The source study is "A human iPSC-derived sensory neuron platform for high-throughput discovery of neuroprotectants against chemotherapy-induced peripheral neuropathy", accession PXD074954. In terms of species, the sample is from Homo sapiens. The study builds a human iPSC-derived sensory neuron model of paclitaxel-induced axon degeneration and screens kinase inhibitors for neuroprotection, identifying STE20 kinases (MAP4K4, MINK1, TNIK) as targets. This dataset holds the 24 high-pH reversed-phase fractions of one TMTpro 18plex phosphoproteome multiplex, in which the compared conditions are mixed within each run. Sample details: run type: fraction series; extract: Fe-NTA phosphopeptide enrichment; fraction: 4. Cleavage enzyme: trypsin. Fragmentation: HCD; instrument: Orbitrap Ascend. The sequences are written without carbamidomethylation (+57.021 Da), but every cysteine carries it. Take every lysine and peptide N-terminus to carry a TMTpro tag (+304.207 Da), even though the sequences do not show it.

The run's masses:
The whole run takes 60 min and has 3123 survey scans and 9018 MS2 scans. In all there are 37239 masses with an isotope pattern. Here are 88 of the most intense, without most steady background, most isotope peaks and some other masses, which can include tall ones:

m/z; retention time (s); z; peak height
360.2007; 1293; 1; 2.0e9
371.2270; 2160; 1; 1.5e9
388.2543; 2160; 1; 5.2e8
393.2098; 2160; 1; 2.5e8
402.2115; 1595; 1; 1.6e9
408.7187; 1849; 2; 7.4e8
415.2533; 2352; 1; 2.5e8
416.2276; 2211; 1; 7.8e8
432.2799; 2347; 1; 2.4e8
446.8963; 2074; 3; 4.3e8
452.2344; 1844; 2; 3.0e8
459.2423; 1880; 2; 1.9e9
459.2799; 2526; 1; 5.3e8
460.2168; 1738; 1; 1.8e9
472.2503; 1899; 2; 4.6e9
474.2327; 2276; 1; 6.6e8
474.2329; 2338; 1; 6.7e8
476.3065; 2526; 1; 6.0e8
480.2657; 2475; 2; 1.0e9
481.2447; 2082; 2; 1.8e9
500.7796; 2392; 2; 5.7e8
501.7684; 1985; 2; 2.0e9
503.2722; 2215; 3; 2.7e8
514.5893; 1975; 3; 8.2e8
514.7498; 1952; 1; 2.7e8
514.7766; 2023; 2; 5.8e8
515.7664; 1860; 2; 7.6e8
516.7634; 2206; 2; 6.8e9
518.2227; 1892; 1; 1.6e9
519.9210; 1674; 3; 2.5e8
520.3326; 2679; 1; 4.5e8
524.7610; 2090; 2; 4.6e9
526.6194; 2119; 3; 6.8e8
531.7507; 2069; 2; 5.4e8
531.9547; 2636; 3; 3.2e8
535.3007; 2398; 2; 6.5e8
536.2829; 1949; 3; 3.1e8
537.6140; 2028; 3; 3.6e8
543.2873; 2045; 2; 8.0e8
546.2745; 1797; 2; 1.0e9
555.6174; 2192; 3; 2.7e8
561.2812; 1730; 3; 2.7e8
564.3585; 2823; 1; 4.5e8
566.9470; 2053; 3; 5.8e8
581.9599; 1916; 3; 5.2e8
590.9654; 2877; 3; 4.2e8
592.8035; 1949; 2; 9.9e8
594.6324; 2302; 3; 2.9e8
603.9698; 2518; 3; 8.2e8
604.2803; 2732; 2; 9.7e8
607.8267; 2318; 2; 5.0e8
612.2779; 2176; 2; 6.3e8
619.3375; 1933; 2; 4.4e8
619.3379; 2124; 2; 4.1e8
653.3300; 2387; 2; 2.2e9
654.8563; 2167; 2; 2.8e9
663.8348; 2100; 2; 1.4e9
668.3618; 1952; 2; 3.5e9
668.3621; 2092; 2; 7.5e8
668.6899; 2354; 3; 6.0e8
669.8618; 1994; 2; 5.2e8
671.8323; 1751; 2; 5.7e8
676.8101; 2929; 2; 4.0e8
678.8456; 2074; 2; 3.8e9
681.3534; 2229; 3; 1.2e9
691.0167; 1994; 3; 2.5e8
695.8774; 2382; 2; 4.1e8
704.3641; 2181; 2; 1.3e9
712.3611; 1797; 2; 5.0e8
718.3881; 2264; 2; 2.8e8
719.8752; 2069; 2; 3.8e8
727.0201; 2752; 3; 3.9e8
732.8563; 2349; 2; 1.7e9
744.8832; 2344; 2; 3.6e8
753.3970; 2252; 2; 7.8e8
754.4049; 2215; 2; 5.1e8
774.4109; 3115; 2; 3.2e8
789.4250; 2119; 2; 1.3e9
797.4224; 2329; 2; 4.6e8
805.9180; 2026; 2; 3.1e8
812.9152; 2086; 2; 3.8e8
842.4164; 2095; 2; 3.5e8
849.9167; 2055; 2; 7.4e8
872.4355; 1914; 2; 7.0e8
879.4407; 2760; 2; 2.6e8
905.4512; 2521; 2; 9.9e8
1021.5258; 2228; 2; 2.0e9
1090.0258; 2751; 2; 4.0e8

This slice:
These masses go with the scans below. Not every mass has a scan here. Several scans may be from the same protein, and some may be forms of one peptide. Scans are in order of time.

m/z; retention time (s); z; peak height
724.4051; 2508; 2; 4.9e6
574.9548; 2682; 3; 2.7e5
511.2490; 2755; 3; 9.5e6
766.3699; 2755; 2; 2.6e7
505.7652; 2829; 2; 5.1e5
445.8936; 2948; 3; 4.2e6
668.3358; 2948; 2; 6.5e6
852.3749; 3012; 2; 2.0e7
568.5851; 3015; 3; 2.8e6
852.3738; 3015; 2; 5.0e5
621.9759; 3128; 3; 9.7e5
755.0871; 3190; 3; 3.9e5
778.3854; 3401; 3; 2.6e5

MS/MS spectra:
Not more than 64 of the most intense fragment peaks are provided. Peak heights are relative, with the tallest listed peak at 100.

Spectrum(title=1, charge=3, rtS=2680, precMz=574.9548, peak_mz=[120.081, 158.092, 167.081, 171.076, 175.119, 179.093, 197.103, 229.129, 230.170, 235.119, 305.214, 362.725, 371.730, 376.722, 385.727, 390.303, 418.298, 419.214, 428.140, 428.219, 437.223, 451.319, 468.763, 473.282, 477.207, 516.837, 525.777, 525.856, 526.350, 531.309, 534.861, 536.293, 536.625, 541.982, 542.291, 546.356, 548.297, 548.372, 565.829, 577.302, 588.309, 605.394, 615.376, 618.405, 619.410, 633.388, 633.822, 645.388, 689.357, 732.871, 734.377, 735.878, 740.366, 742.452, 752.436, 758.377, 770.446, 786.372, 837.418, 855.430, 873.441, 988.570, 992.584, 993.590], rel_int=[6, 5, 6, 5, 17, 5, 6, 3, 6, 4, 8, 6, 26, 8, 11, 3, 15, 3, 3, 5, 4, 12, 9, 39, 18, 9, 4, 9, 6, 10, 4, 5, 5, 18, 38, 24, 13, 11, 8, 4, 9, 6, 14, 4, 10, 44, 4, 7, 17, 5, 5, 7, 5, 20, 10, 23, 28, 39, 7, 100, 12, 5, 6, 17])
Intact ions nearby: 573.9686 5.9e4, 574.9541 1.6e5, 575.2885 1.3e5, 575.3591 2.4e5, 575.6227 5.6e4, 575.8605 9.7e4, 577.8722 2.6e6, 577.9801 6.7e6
First choice: LQSHPS[+79.9663]TDGGLAR
Match probability: 0.99
Source protein: Zinc finger protein GLI2 (GLI2, P10070)
Identified fragments: 855.43 = y9-H3PO4 | 633.39 = b3 | 473.28 = y5 | 542.29 = precursor-H3PO4³⁺ | 770.45 = b4 | 546.36 = b2 | 758.38 = y8-H3PO4 | 742.45 = a4 | 477.21 = y9²⁺ | 175.12 = y1 | 689.36 = y7 | 418.30 = b1 | 615.38 = b3-H2O | 385.73 = b4²⁺ | 752.44 = b4-H2O | 588.31 = y6 | 468.76 = b6-H3PO4²⁺ | 376.72 = b4-H2O²⁺ | 305.21 = whole tag | 605.39 = a3 | 428.22 = y9-H3PO4²⁺ | 158.09 = y1-NH3 | 235.12 = internal-HP | 633.82 = b10-H3PO4²⁺ | 390.30 = a1 | 229.13 = y2-NH3

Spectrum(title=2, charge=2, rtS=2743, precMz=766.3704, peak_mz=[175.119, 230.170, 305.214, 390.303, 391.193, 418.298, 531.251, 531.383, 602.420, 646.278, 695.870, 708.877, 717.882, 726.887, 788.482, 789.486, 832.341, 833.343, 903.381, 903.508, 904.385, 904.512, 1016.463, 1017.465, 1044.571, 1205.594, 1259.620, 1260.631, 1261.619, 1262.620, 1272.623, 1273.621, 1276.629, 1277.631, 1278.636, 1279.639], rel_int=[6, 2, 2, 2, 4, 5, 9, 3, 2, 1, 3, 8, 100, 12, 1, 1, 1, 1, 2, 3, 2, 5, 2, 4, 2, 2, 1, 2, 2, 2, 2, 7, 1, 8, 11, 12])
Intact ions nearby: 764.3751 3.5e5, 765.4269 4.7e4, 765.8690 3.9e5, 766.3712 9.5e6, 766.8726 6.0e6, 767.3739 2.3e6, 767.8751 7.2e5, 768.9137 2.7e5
First choice: LLAGEDGT[+79.9663]SER
Match probability: 0.90
Other contenders: LLAGEDGTS[+79.9663]ER (confidence 0.05)
These differ only in where the modification sits.
Source protein: LIM and calponin homology domains-containing protein 1 (LIMCH1, Q9UPQ0)
Identified fragments for the leading candidate: 531.25 = y5-H3PO4 | 175.12 = y1 | 418.30 = b1 | 391.19 = y3 | 903.51 = b6 | 531.38 = b2 | 602.42 = b3 | 390.30 = a1 | 1016.46 = y10-H3PO4 | 305.21 = whole tag | 903.38 = y9-H3PO4 | 646.28 = y6-H3PO4 | 788.48 = b5 | 832.34 = y8-H3PO4

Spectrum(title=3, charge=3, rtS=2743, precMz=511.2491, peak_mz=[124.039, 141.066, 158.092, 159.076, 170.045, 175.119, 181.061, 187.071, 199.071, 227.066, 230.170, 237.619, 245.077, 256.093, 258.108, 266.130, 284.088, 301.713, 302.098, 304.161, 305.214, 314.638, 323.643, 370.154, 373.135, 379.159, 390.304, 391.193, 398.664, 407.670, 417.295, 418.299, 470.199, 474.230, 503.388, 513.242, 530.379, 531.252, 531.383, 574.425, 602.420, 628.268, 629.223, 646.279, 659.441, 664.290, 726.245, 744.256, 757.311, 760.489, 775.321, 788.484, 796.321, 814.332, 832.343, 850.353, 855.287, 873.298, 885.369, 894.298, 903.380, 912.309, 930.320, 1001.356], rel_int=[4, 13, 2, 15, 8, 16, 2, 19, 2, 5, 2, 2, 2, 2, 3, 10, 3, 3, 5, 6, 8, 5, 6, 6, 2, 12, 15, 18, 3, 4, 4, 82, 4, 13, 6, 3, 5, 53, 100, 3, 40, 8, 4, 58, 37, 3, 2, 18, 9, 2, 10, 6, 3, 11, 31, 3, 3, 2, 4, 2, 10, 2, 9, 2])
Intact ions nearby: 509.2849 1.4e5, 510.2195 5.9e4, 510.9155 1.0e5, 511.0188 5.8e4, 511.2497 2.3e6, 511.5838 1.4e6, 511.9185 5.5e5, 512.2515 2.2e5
Same neutral mass as scan 2, at another charge and at about the same time. Recurring here: that scan's b1, b2, b3, b5, y1 and y3.
First choice: LLAGEDGT[+79.9663]SER
Match probability: 0.95
Source protein: LIM and calponin homology domains-containing protein 1 (LIMCH1, Q9UPQ0)
Identified fragments: 531.38 = b2 | 418.30 = b1 | 646.28 = y6-H3PO4 | 531.25 = y5-H3PO4 | 602.42 = b3 | 659.44 = b4 | 832.34 = y8-H3PO4 | 187.07 = internal-GE | 391.19 = y3 | 744.26 = y6 | 175.12 = y1 | 390.30 = a1 | 159.08 = internal-GE-CO | 474.23 = y4-H3PO4 | 903.38 = y9-H3PO4 | 775.32 = y7-H3PO4 | 266.13 = y5-H3PO4²⁺ | 930.32 = y8 | 305.21 = whole tag | 788.48 = b5 | 304.16 = y2 | 323.64 = y6-H3PO4²⁺ | 503.39 = a2 | 302.10 = internal-GED | 227.07 = internal-ED-H2O | 629.22 = y5 | 284.09 = internal-GED-H2O | 574.43 = a3 | 258.11 = internal-AGE | 855.29 = y7-H2O | 1001.36 = y9 | 237.62 = y4-H3PO4²⁺ | 373.14 = internal-AGED | 760.49 = a5 | 912.31 = y8-H2O | 245.08 = internal-ED | 158.09 = y1-NH3 | 726.25 = y6-H2O | 873.30 = y7

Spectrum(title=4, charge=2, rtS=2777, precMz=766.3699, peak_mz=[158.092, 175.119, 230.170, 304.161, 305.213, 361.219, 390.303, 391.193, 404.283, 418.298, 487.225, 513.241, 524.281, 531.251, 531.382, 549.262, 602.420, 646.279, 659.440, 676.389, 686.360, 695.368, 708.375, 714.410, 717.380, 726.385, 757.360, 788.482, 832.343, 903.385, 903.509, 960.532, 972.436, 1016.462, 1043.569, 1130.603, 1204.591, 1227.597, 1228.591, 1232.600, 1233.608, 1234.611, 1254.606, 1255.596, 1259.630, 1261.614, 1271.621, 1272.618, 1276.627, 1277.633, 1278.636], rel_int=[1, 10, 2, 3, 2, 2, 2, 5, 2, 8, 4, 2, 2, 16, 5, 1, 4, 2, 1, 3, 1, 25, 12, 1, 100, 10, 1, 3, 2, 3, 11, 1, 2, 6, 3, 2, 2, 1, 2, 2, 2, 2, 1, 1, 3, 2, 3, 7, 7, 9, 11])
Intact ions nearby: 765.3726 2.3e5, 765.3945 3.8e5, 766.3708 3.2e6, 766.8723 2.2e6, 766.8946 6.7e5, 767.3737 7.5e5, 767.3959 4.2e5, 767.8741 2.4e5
The same neutral mass as scan 3, in a different charge state. The peaks in common include that scan's b1, b2, b3, b4, b5, y1, y2 and y3.
First choice: LLAGEDGT[+79.9663]SER
Match probability: 0.95
Source protein: LIM and calponin homology domains-containing protein 1 (LIMCH1, Q9UPQ0)
Identified fragments: 717.38 = precursor-H3PO4²⁺ | 531.25 = y5-H3PO4 | 903.51 = b6 | 175.12 = y1 | 418.30 = b1 | 1016.46 = y10-H3PO4 | 391.19 = y3 | 531.38 = b2 | 602.42 = b3 | 903.39 = y9-H3PO4 | 1043.57 = b8-H3PO4 | 788.48 = b5 | 1259.63 = b10-H3PO4 | 304.16 = y2 | 646.28 = y6-H3PO4 | 390.30 = a1 | 305.21 = whole tag | 832.34 = y8-H3PO4 | 1130.60 = b9-H3PO4 | 960.53 = b7 | 659.44 = b4 | 158.09 = y1-NH3 | 757.36 = precursor-H2O²⁺

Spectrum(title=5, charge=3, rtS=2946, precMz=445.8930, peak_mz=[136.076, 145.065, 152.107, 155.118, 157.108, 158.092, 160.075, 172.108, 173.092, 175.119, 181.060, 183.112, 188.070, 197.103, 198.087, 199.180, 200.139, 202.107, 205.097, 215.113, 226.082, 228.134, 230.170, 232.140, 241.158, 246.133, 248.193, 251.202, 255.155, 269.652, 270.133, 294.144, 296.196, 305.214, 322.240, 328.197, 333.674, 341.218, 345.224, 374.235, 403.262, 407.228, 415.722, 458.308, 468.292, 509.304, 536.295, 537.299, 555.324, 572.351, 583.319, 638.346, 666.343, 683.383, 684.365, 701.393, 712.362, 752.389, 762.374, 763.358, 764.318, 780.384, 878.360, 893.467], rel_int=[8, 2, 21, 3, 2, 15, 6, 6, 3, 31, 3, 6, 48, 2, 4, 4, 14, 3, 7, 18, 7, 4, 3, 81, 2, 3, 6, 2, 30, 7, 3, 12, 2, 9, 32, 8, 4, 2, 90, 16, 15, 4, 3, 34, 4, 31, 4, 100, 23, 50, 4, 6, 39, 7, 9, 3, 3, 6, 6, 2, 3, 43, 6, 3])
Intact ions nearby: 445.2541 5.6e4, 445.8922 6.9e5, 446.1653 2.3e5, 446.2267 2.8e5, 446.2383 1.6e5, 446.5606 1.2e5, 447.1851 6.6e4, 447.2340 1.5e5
First choice: S[+79.9663]YENLLGR
Match probability: 0.99
Source protein: Apical junction component 1 homolog (AJM1, C9J069)
Identified fragments: 537.30 = b2-H3PO4 | 345.22 = y3 | 232.14 = y2 | 572.35 = y5 | 780.38 = b4-H3PO4 | 666.34 = b3-H3PO4 | 458.31 = y4 | 175.12 = y1 | 555.32 = y5-NH3 | 215.11 = y2-NH3 | 158.09 = y1-NH3 | 200.14 = internal-NL-CO | 684.37 = y6-NH3 | 305.21 = whole tag | 328.20 = y3-NH3 | 136.08 = Imm-Y | 683.38 = y6-H2O | 878.36 = b4 | 228.13 = internal-NL | 764.32 = b3 | 701.39 = y6 | 893.47 = b5-H3PO4 | 341.22 = internal-NLL | 157.11 = y1-H2O

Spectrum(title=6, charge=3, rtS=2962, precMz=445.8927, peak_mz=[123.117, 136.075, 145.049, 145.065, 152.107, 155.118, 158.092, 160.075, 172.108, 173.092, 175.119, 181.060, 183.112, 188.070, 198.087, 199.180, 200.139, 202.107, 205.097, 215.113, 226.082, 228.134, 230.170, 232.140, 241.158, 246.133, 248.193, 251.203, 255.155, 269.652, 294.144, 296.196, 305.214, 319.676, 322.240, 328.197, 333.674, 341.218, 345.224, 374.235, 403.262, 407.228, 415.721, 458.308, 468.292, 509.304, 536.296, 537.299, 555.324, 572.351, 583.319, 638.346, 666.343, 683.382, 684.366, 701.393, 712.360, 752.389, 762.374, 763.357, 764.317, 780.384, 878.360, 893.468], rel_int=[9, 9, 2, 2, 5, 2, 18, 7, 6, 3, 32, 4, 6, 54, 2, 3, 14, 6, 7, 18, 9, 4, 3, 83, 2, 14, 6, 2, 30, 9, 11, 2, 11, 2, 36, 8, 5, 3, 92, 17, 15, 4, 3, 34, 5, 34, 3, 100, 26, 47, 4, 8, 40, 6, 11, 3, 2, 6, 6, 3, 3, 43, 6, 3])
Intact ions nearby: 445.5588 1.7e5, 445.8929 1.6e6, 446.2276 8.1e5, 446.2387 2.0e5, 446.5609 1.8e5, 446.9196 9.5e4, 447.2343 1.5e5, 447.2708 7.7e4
Same precursor as scan 5 and at about the same time. The peaks in common include scan 5's b3, b4, y1, y2, y3, y4, y5 and y6.
First choice: S[+79.9663]YENLLGR
Match probability: 0.99
Source protein: Apical junction component 1 homolog (AJM1, C9J069)
Identified fragments: 537.30 = b2-H3PO4 | 345.22 = y3 | 232.14 = y2 | 572.35 = y5 | 780.38 = b4-H3PO4 | 666.34 = b3-H3PO4 | 458.31 = y4 | 175.12 = y1 | 555.32 = y5-NH3 | 158.09 = y1-NH3 | 215.11 = y2-NH3 | 200.14 = internal-NL-CO | 684.37 = y6-NH3 | 305.21 = whole tag | 136.08 = Imm-Y | 328.20 = y3-NH3 | 878.36 = b4 | 683.38 = y6-H2O | 228.13 = internal-NL | 764.32 = b3 | 341.22 = internal-NLL | 701.39 = y6 | 893.47 = b5-H3PO4

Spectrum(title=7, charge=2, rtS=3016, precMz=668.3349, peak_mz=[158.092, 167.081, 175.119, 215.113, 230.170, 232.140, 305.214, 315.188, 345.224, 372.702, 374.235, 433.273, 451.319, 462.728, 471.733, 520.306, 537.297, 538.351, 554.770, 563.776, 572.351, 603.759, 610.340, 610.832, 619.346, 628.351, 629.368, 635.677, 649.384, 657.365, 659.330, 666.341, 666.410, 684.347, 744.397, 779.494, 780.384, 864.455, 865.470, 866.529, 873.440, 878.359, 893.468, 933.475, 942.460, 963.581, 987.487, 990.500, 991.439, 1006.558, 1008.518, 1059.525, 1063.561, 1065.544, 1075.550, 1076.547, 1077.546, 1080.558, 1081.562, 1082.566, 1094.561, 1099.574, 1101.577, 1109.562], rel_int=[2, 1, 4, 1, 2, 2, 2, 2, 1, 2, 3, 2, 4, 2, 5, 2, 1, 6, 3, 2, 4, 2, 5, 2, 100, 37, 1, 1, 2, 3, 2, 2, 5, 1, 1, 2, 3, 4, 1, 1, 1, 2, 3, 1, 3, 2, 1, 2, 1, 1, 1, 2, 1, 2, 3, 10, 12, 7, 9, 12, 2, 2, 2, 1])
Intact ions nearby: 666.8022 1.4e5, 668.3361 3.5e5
Same neutral mass as scan 6, at another charge. Recurring here: scan 6's b4, y1, y2, y3 and y5.
First choice: S[+79.9663]YENLLGR
Match probability: 0.99
Source protein: Apical junction component 1 homolog (AJM1, C9J069)
Identified fragments: 619.35 = precursor-H3PO4²⁺ | 572.35 = y5 | 864.46 = y7 | 175.12 = y1 | 780.38 = b4-H3PO4 | 893.47 = b5-H3PO4 | 305.21 = whole tag | 158.09 = y1-NH3 | 232.14 = y2 | 666.34 = b3-H3PO4 | 878.36 = b4 | 659.33 = precursor-H2O²⁺ | 345.22 = y3 | 537.30 = b2-H3PO4 | 215.11 = y2-NH3 | 991.44 = b5 | 1006.56 = b6-H3PO4

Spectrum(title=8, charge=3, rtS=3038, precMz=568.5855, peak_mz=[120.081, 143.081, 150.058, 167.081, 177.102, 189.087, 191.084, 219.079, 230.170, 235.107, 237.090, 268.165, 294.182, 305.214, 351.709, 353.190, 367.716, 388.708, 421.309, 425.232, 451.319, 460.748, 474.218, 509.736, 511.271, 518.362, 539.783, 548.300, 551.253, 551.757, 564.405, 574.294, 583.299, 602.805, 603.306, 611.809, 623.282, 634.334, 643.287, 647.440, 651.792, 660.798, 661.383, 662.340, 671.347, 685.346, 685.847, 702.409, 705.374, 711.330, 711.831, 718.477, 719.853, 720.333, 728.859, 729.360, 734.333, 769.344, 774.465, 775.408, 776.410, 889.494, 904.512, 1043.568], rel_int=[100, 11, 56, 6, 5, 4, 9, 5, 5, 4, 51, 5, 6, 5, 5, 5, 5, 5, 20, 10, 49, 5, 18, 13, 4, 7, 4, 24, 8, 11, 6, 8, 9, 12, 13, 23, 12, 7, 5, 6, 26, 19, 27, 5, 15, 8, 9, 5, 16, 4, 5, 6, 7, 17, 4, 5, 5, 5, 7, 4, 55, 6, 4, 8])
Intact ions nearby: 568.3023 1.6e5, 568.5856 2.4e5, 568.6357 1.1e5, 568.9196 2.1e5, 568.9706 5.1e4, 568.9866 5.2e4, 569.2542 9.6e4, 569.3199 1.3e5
First choice: RGS[+79.9663]FDATGSGFSM
Match probability: 0.99
Source protein: Plectin (PLEC, Q15149)
Identified fragments: 120.08 = Imm-F | 150.06 = y1 | 237.09 = y2 | 651.79 = b10-H2O²⁺ | 611.81 = b10-H3PO4²⁺ | 660.80 = b10²⁺ | 474.22 = b5²⁺ | 509.74 = b6²⁺ | 623.28 = b9-H2O²⁺ | 551.76 = b7-H2O²⁺ iso1 | 425.23 = b5-H3PO4²⁺ | 583.30 = b9-H3PO4²⁺ | 551.25 = b7-H2O²⁺ | 294.18 = b3-H3PO4²⁺ | 219.08 = y2-H2O | 460.75 = b6-H3PO4²⁺ | 729.36 = b12-H3PO4²⁺ iso1 | 734.33 = b11²⁺ | 305.21 = whole tag | 367.72 = b4-H3PO4²⁺ | 728.86 = b12-H3PO4²⁺ | 235.11 = internal-FS | 539.78 = b8-H3PO4²⁺ | 511.27 = b7-H3PO4²⁺

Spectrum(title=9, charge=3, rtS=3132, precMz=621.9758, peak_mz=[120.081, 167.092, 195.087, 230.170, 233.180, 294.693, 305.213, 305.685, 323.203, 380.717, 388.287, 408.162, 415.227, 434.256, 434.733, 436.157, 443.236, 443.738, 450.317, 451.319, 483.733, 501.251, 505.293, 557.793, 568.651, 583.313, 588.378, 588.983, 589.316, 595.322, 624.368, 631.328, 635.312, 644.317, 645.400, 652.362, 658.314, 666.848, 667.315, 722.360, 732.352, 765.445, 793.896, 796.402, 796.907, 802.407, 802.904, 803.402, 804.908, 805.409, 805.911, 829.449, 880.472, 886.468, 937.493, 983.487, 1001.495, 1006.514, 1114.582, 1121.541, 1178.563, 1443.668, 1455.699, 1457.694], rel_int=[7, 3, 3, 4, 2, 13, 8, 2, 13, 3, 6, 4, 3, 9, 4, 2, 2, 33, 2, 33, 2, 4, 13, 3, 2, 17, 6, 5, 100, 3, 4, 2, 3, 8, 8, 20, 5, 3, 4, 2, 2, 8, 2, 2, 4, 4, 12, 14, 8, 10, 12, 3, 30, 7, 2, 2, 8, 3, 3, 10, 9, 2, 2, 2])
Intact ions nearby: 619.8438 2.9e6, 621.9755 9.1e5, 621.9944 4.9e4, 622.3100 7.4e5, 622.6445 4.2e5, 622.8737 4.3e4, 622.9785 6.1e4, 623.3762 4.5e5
First choice: EAFLN[+0.9840]GS[+79.9663]DGHK
Match probability: 0.90
Source protein: Cell adhesion molecule 4 (CADM4, Q8NFZ8)
Identified fragments: 589.32 = precursor-H3PO4³⁺ | 443.74 = y6-H3PO4²⁺ | 451.32 = y1 | 880.47 = b5 | 652.36 = b3 | 505.29 = b2 | 294.69 = y2²⁺ | 323.20 = y3²⁺ | 1121.54 = b8-H3PO4 | 1178.56 = b9-H3PO4 | 434.26 = b1 | 305.21 = whole tag | 1001.50 = y7-H3PO4 | 765.45 = b4 | 645.40 = y3 | 886.47 = y6-H3PO4 | 120.08 = Imm-F | 588.38 = y2 | 658.31 = b10-H3PO4²⁺ | 501.25 = y7-H3PO4²⁺ | 624.37 = a3 | 1114.58 = y8-H3PO4 | 380.72 = y4²⁺ | 666.85 = y10-H3PO4²⁺ | 829.45 = y5-H3PO4 | 415.23 = y5-H3PO4²⁺ | 557.79 = y8-H3PO4²⁺ | 167.09 = internal-GH-CO | 1006.51 = b7-H3PO4 | 195.09 = internal-GH | 631.33 = y9-H3PO4²⁺ | 937.49 = b6

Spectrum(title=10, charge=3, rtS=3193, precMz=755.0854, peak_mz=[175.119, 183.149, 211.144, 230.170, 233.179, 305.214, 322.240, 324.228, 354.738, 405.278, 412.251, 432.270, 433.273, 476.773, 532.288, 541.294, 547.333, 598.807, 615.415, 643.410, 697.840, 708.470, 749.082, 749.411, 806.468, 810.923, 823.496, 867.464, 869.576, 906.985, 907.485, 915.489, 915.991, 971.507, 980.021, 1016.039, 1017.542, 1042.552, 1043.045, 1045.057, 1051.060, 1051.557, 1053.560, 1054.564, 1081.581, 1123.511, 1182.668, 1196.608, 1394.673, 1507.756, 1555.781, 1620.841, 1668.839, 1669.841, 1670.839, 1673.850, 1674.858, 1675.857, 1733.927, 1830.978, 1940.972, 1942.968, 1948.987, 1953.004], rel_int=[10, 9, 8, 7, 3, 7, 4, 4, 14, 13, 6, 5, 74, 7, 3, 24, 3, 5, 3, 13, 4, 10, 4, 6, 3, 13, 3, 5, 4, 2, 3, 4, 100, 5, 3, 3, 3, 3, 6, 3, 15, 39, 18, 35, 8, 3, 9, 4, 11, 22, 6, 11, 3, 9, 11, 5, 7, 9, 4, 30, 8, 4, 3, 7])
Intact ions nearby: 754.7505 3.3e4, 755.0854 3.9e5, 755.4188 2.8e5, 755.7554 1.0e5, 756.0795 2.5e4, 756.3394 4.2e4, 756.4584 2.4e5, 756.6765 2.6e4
First choice: QPLLLS[-18.0106]EDEEDTKR
Match probability: 0.80
Other contenders: QPLLLSE[-18.0106]DEEDTKR (confidence 0.05)
These differ only in where the modification sits.
Source protein: Eukaryotic translation initiation factor 3 subunit C-like protein (EIF3CL, B5ME19) (or a close relative)
Identified fragments for the leading candidate: 915.99 = y13²⁺ | 433.27 = b1 | 1830.98 = y13 | 541.29 = y6²⁺ | 1507.76 = y10 | 354.74 = y3²⁺ | 405.28 = a1 | 643.41 = b3 | 810.92 = y11²⁺ | 1394.67 = y9 | 1620.84 = y11 | 175.12 = y1 | 708.47 = y3 | 1182.67 = b8 | 183.15 = internal-PL-CO | 1081.58 = y6 | 211.14 = internal-PL | 305.21 = whole tag | 476.77 = y5²⁺ | 1555.78 = b11 | 749.41 = precursor-NH3³⁺ | 412.25 = y4²⁺ | 867.46 = y12²⁺ | 598.81 = y7²⁺ | 324.23 = internal-PLL | 697.84 = y9²⁺ | 869.58 = b5 | 1733.93 = y12 | 749.08 = precursor-H2O³⁺ | 1196.61 = y7 | 907.49 = y13-NH3²⁺ | 823.50 = y4 | 615.42 = a3 | 806.47 = y4-NH3 | 532.29 = y6-H2O²⁺ | 906.99 = y13-H2O²⁺

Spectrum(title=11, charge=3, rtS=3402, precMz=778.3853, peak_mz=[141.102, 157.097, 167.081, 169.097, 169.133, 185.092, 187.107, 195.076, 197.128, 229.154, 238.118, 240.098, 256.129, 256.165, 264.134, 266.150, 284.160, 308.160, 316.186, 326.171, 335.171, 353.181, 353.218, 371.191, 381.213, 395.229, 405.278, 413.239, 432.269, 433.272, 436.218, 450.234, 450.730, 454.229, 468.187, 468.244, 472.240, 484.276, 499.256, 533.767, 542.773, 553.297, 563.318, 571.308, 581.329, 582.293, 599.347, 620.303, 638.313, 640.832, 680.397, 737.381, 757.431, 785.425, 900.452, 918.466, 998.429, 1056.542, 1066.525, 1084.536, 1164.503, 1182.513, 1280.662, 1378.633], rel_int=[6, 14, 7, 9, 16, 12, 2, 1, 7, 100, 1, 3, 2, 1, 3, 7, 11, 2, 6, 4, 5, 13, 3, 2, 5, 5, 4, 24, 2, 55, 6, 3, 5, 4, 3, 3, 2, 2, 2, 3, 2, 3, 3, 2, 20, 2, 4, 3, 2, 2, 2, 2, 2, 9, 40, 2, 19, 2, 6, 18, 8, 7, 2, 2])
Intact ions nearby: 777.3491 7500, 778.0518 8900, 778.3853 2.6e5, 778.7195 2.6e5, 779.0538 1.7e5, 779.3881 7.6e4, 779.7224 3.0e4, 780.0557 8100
First choice: QPS[+79.9663]WDPSPVSSTVPAPSPL
Match probability: 0.99
Source protein: Reticulon-4 (RTN4, Q9NQC3)
Identified fragments: 229.15 = y2 | 433.27 = b1 | 900.45 = b5-H3PO4 | 413.24 = y4 | 581.33 = y6 | 998.43 = b5 | 1084.54 = b7-H3PO4 | 169.13 = internal-PV-CO | 157.10 = internal-PS-CO | 353.18 = internal-PAPS | 185.09 = internal-PS | 284.16 = internal-SPV | 785.43 = b4-H3PO4 | 169.10 = internal-PA | 1164.50 = b7-H2O | 266.15 = internal-PAP | 197.13 = internal-PV | 167.08 = internal-PS-H2O | 1182.51 = b7 | 141.10 = internal-PA-CO | 316.19 = y3 | 381.21 = internal-PSPV | 395.23 = y4-H2O | 599.35 = b3-H3PO4 | 405.28 = a1 | 450.23 = internal-PAPSP | 563.32 = y6-H2O | 468.24 = internal-PSPVS | 484.28 = y5 | 571.31 = internal-PVSSTV | 1280.66 = b9-H3PO4 | 187.11 = internal-VS | 680.40 = y7 | 371.19 = internal-SPVS | 256.13 = internal-APS | 472.24 = internal-PVSST | 1378.63 = b9 | 238.12 = internal-APS-H2O

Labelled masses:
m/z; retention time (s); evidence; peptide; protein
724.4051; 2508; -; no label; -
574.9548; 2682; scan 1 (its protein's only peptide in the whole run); LQSHPS[+79.9663]TDGGLAR; GLI2 (rests on one peptide)
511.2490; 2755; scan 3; LLAGEDGT[+79.9663]SER; LIMCH1
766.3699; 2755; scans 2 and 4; LLAGEDGT[+79.9663]SER; LIMCH1
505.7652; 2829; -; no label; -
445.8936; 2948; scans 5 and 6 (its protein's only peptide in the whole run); S[+79.9663]YENLLGR; AJM1 (rests on one peptide)
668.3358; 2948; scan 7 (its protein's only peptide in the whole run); S[+79.9663]YENLLGR; AJM1 (rests on one peptide)
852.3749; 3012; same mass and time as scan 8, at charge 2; RGS[+79.9663]FDATGSGFSM; PLEC
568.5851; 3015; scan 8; RGS[+79.9663]FDATGSGFSM; PLEC
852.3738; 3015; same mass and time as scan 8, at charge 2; RGS[+79.9663]FDATGSGFSM; PLEC
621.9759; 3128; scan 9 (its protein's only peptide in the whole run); EAFLN[+0.9840]GS[+79.9663]DGHK; CADM4 (rests on one peptide)
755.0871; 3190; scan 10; QPLLLS[-18.0106]EDEEDTKR (site uncertain); EIF3CL (or a close relative)
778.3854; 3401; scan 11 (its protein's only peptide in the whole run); QPS[+79.9663]WDPSPVSSTVPAPSPL; RTN4 (rests on one peptide)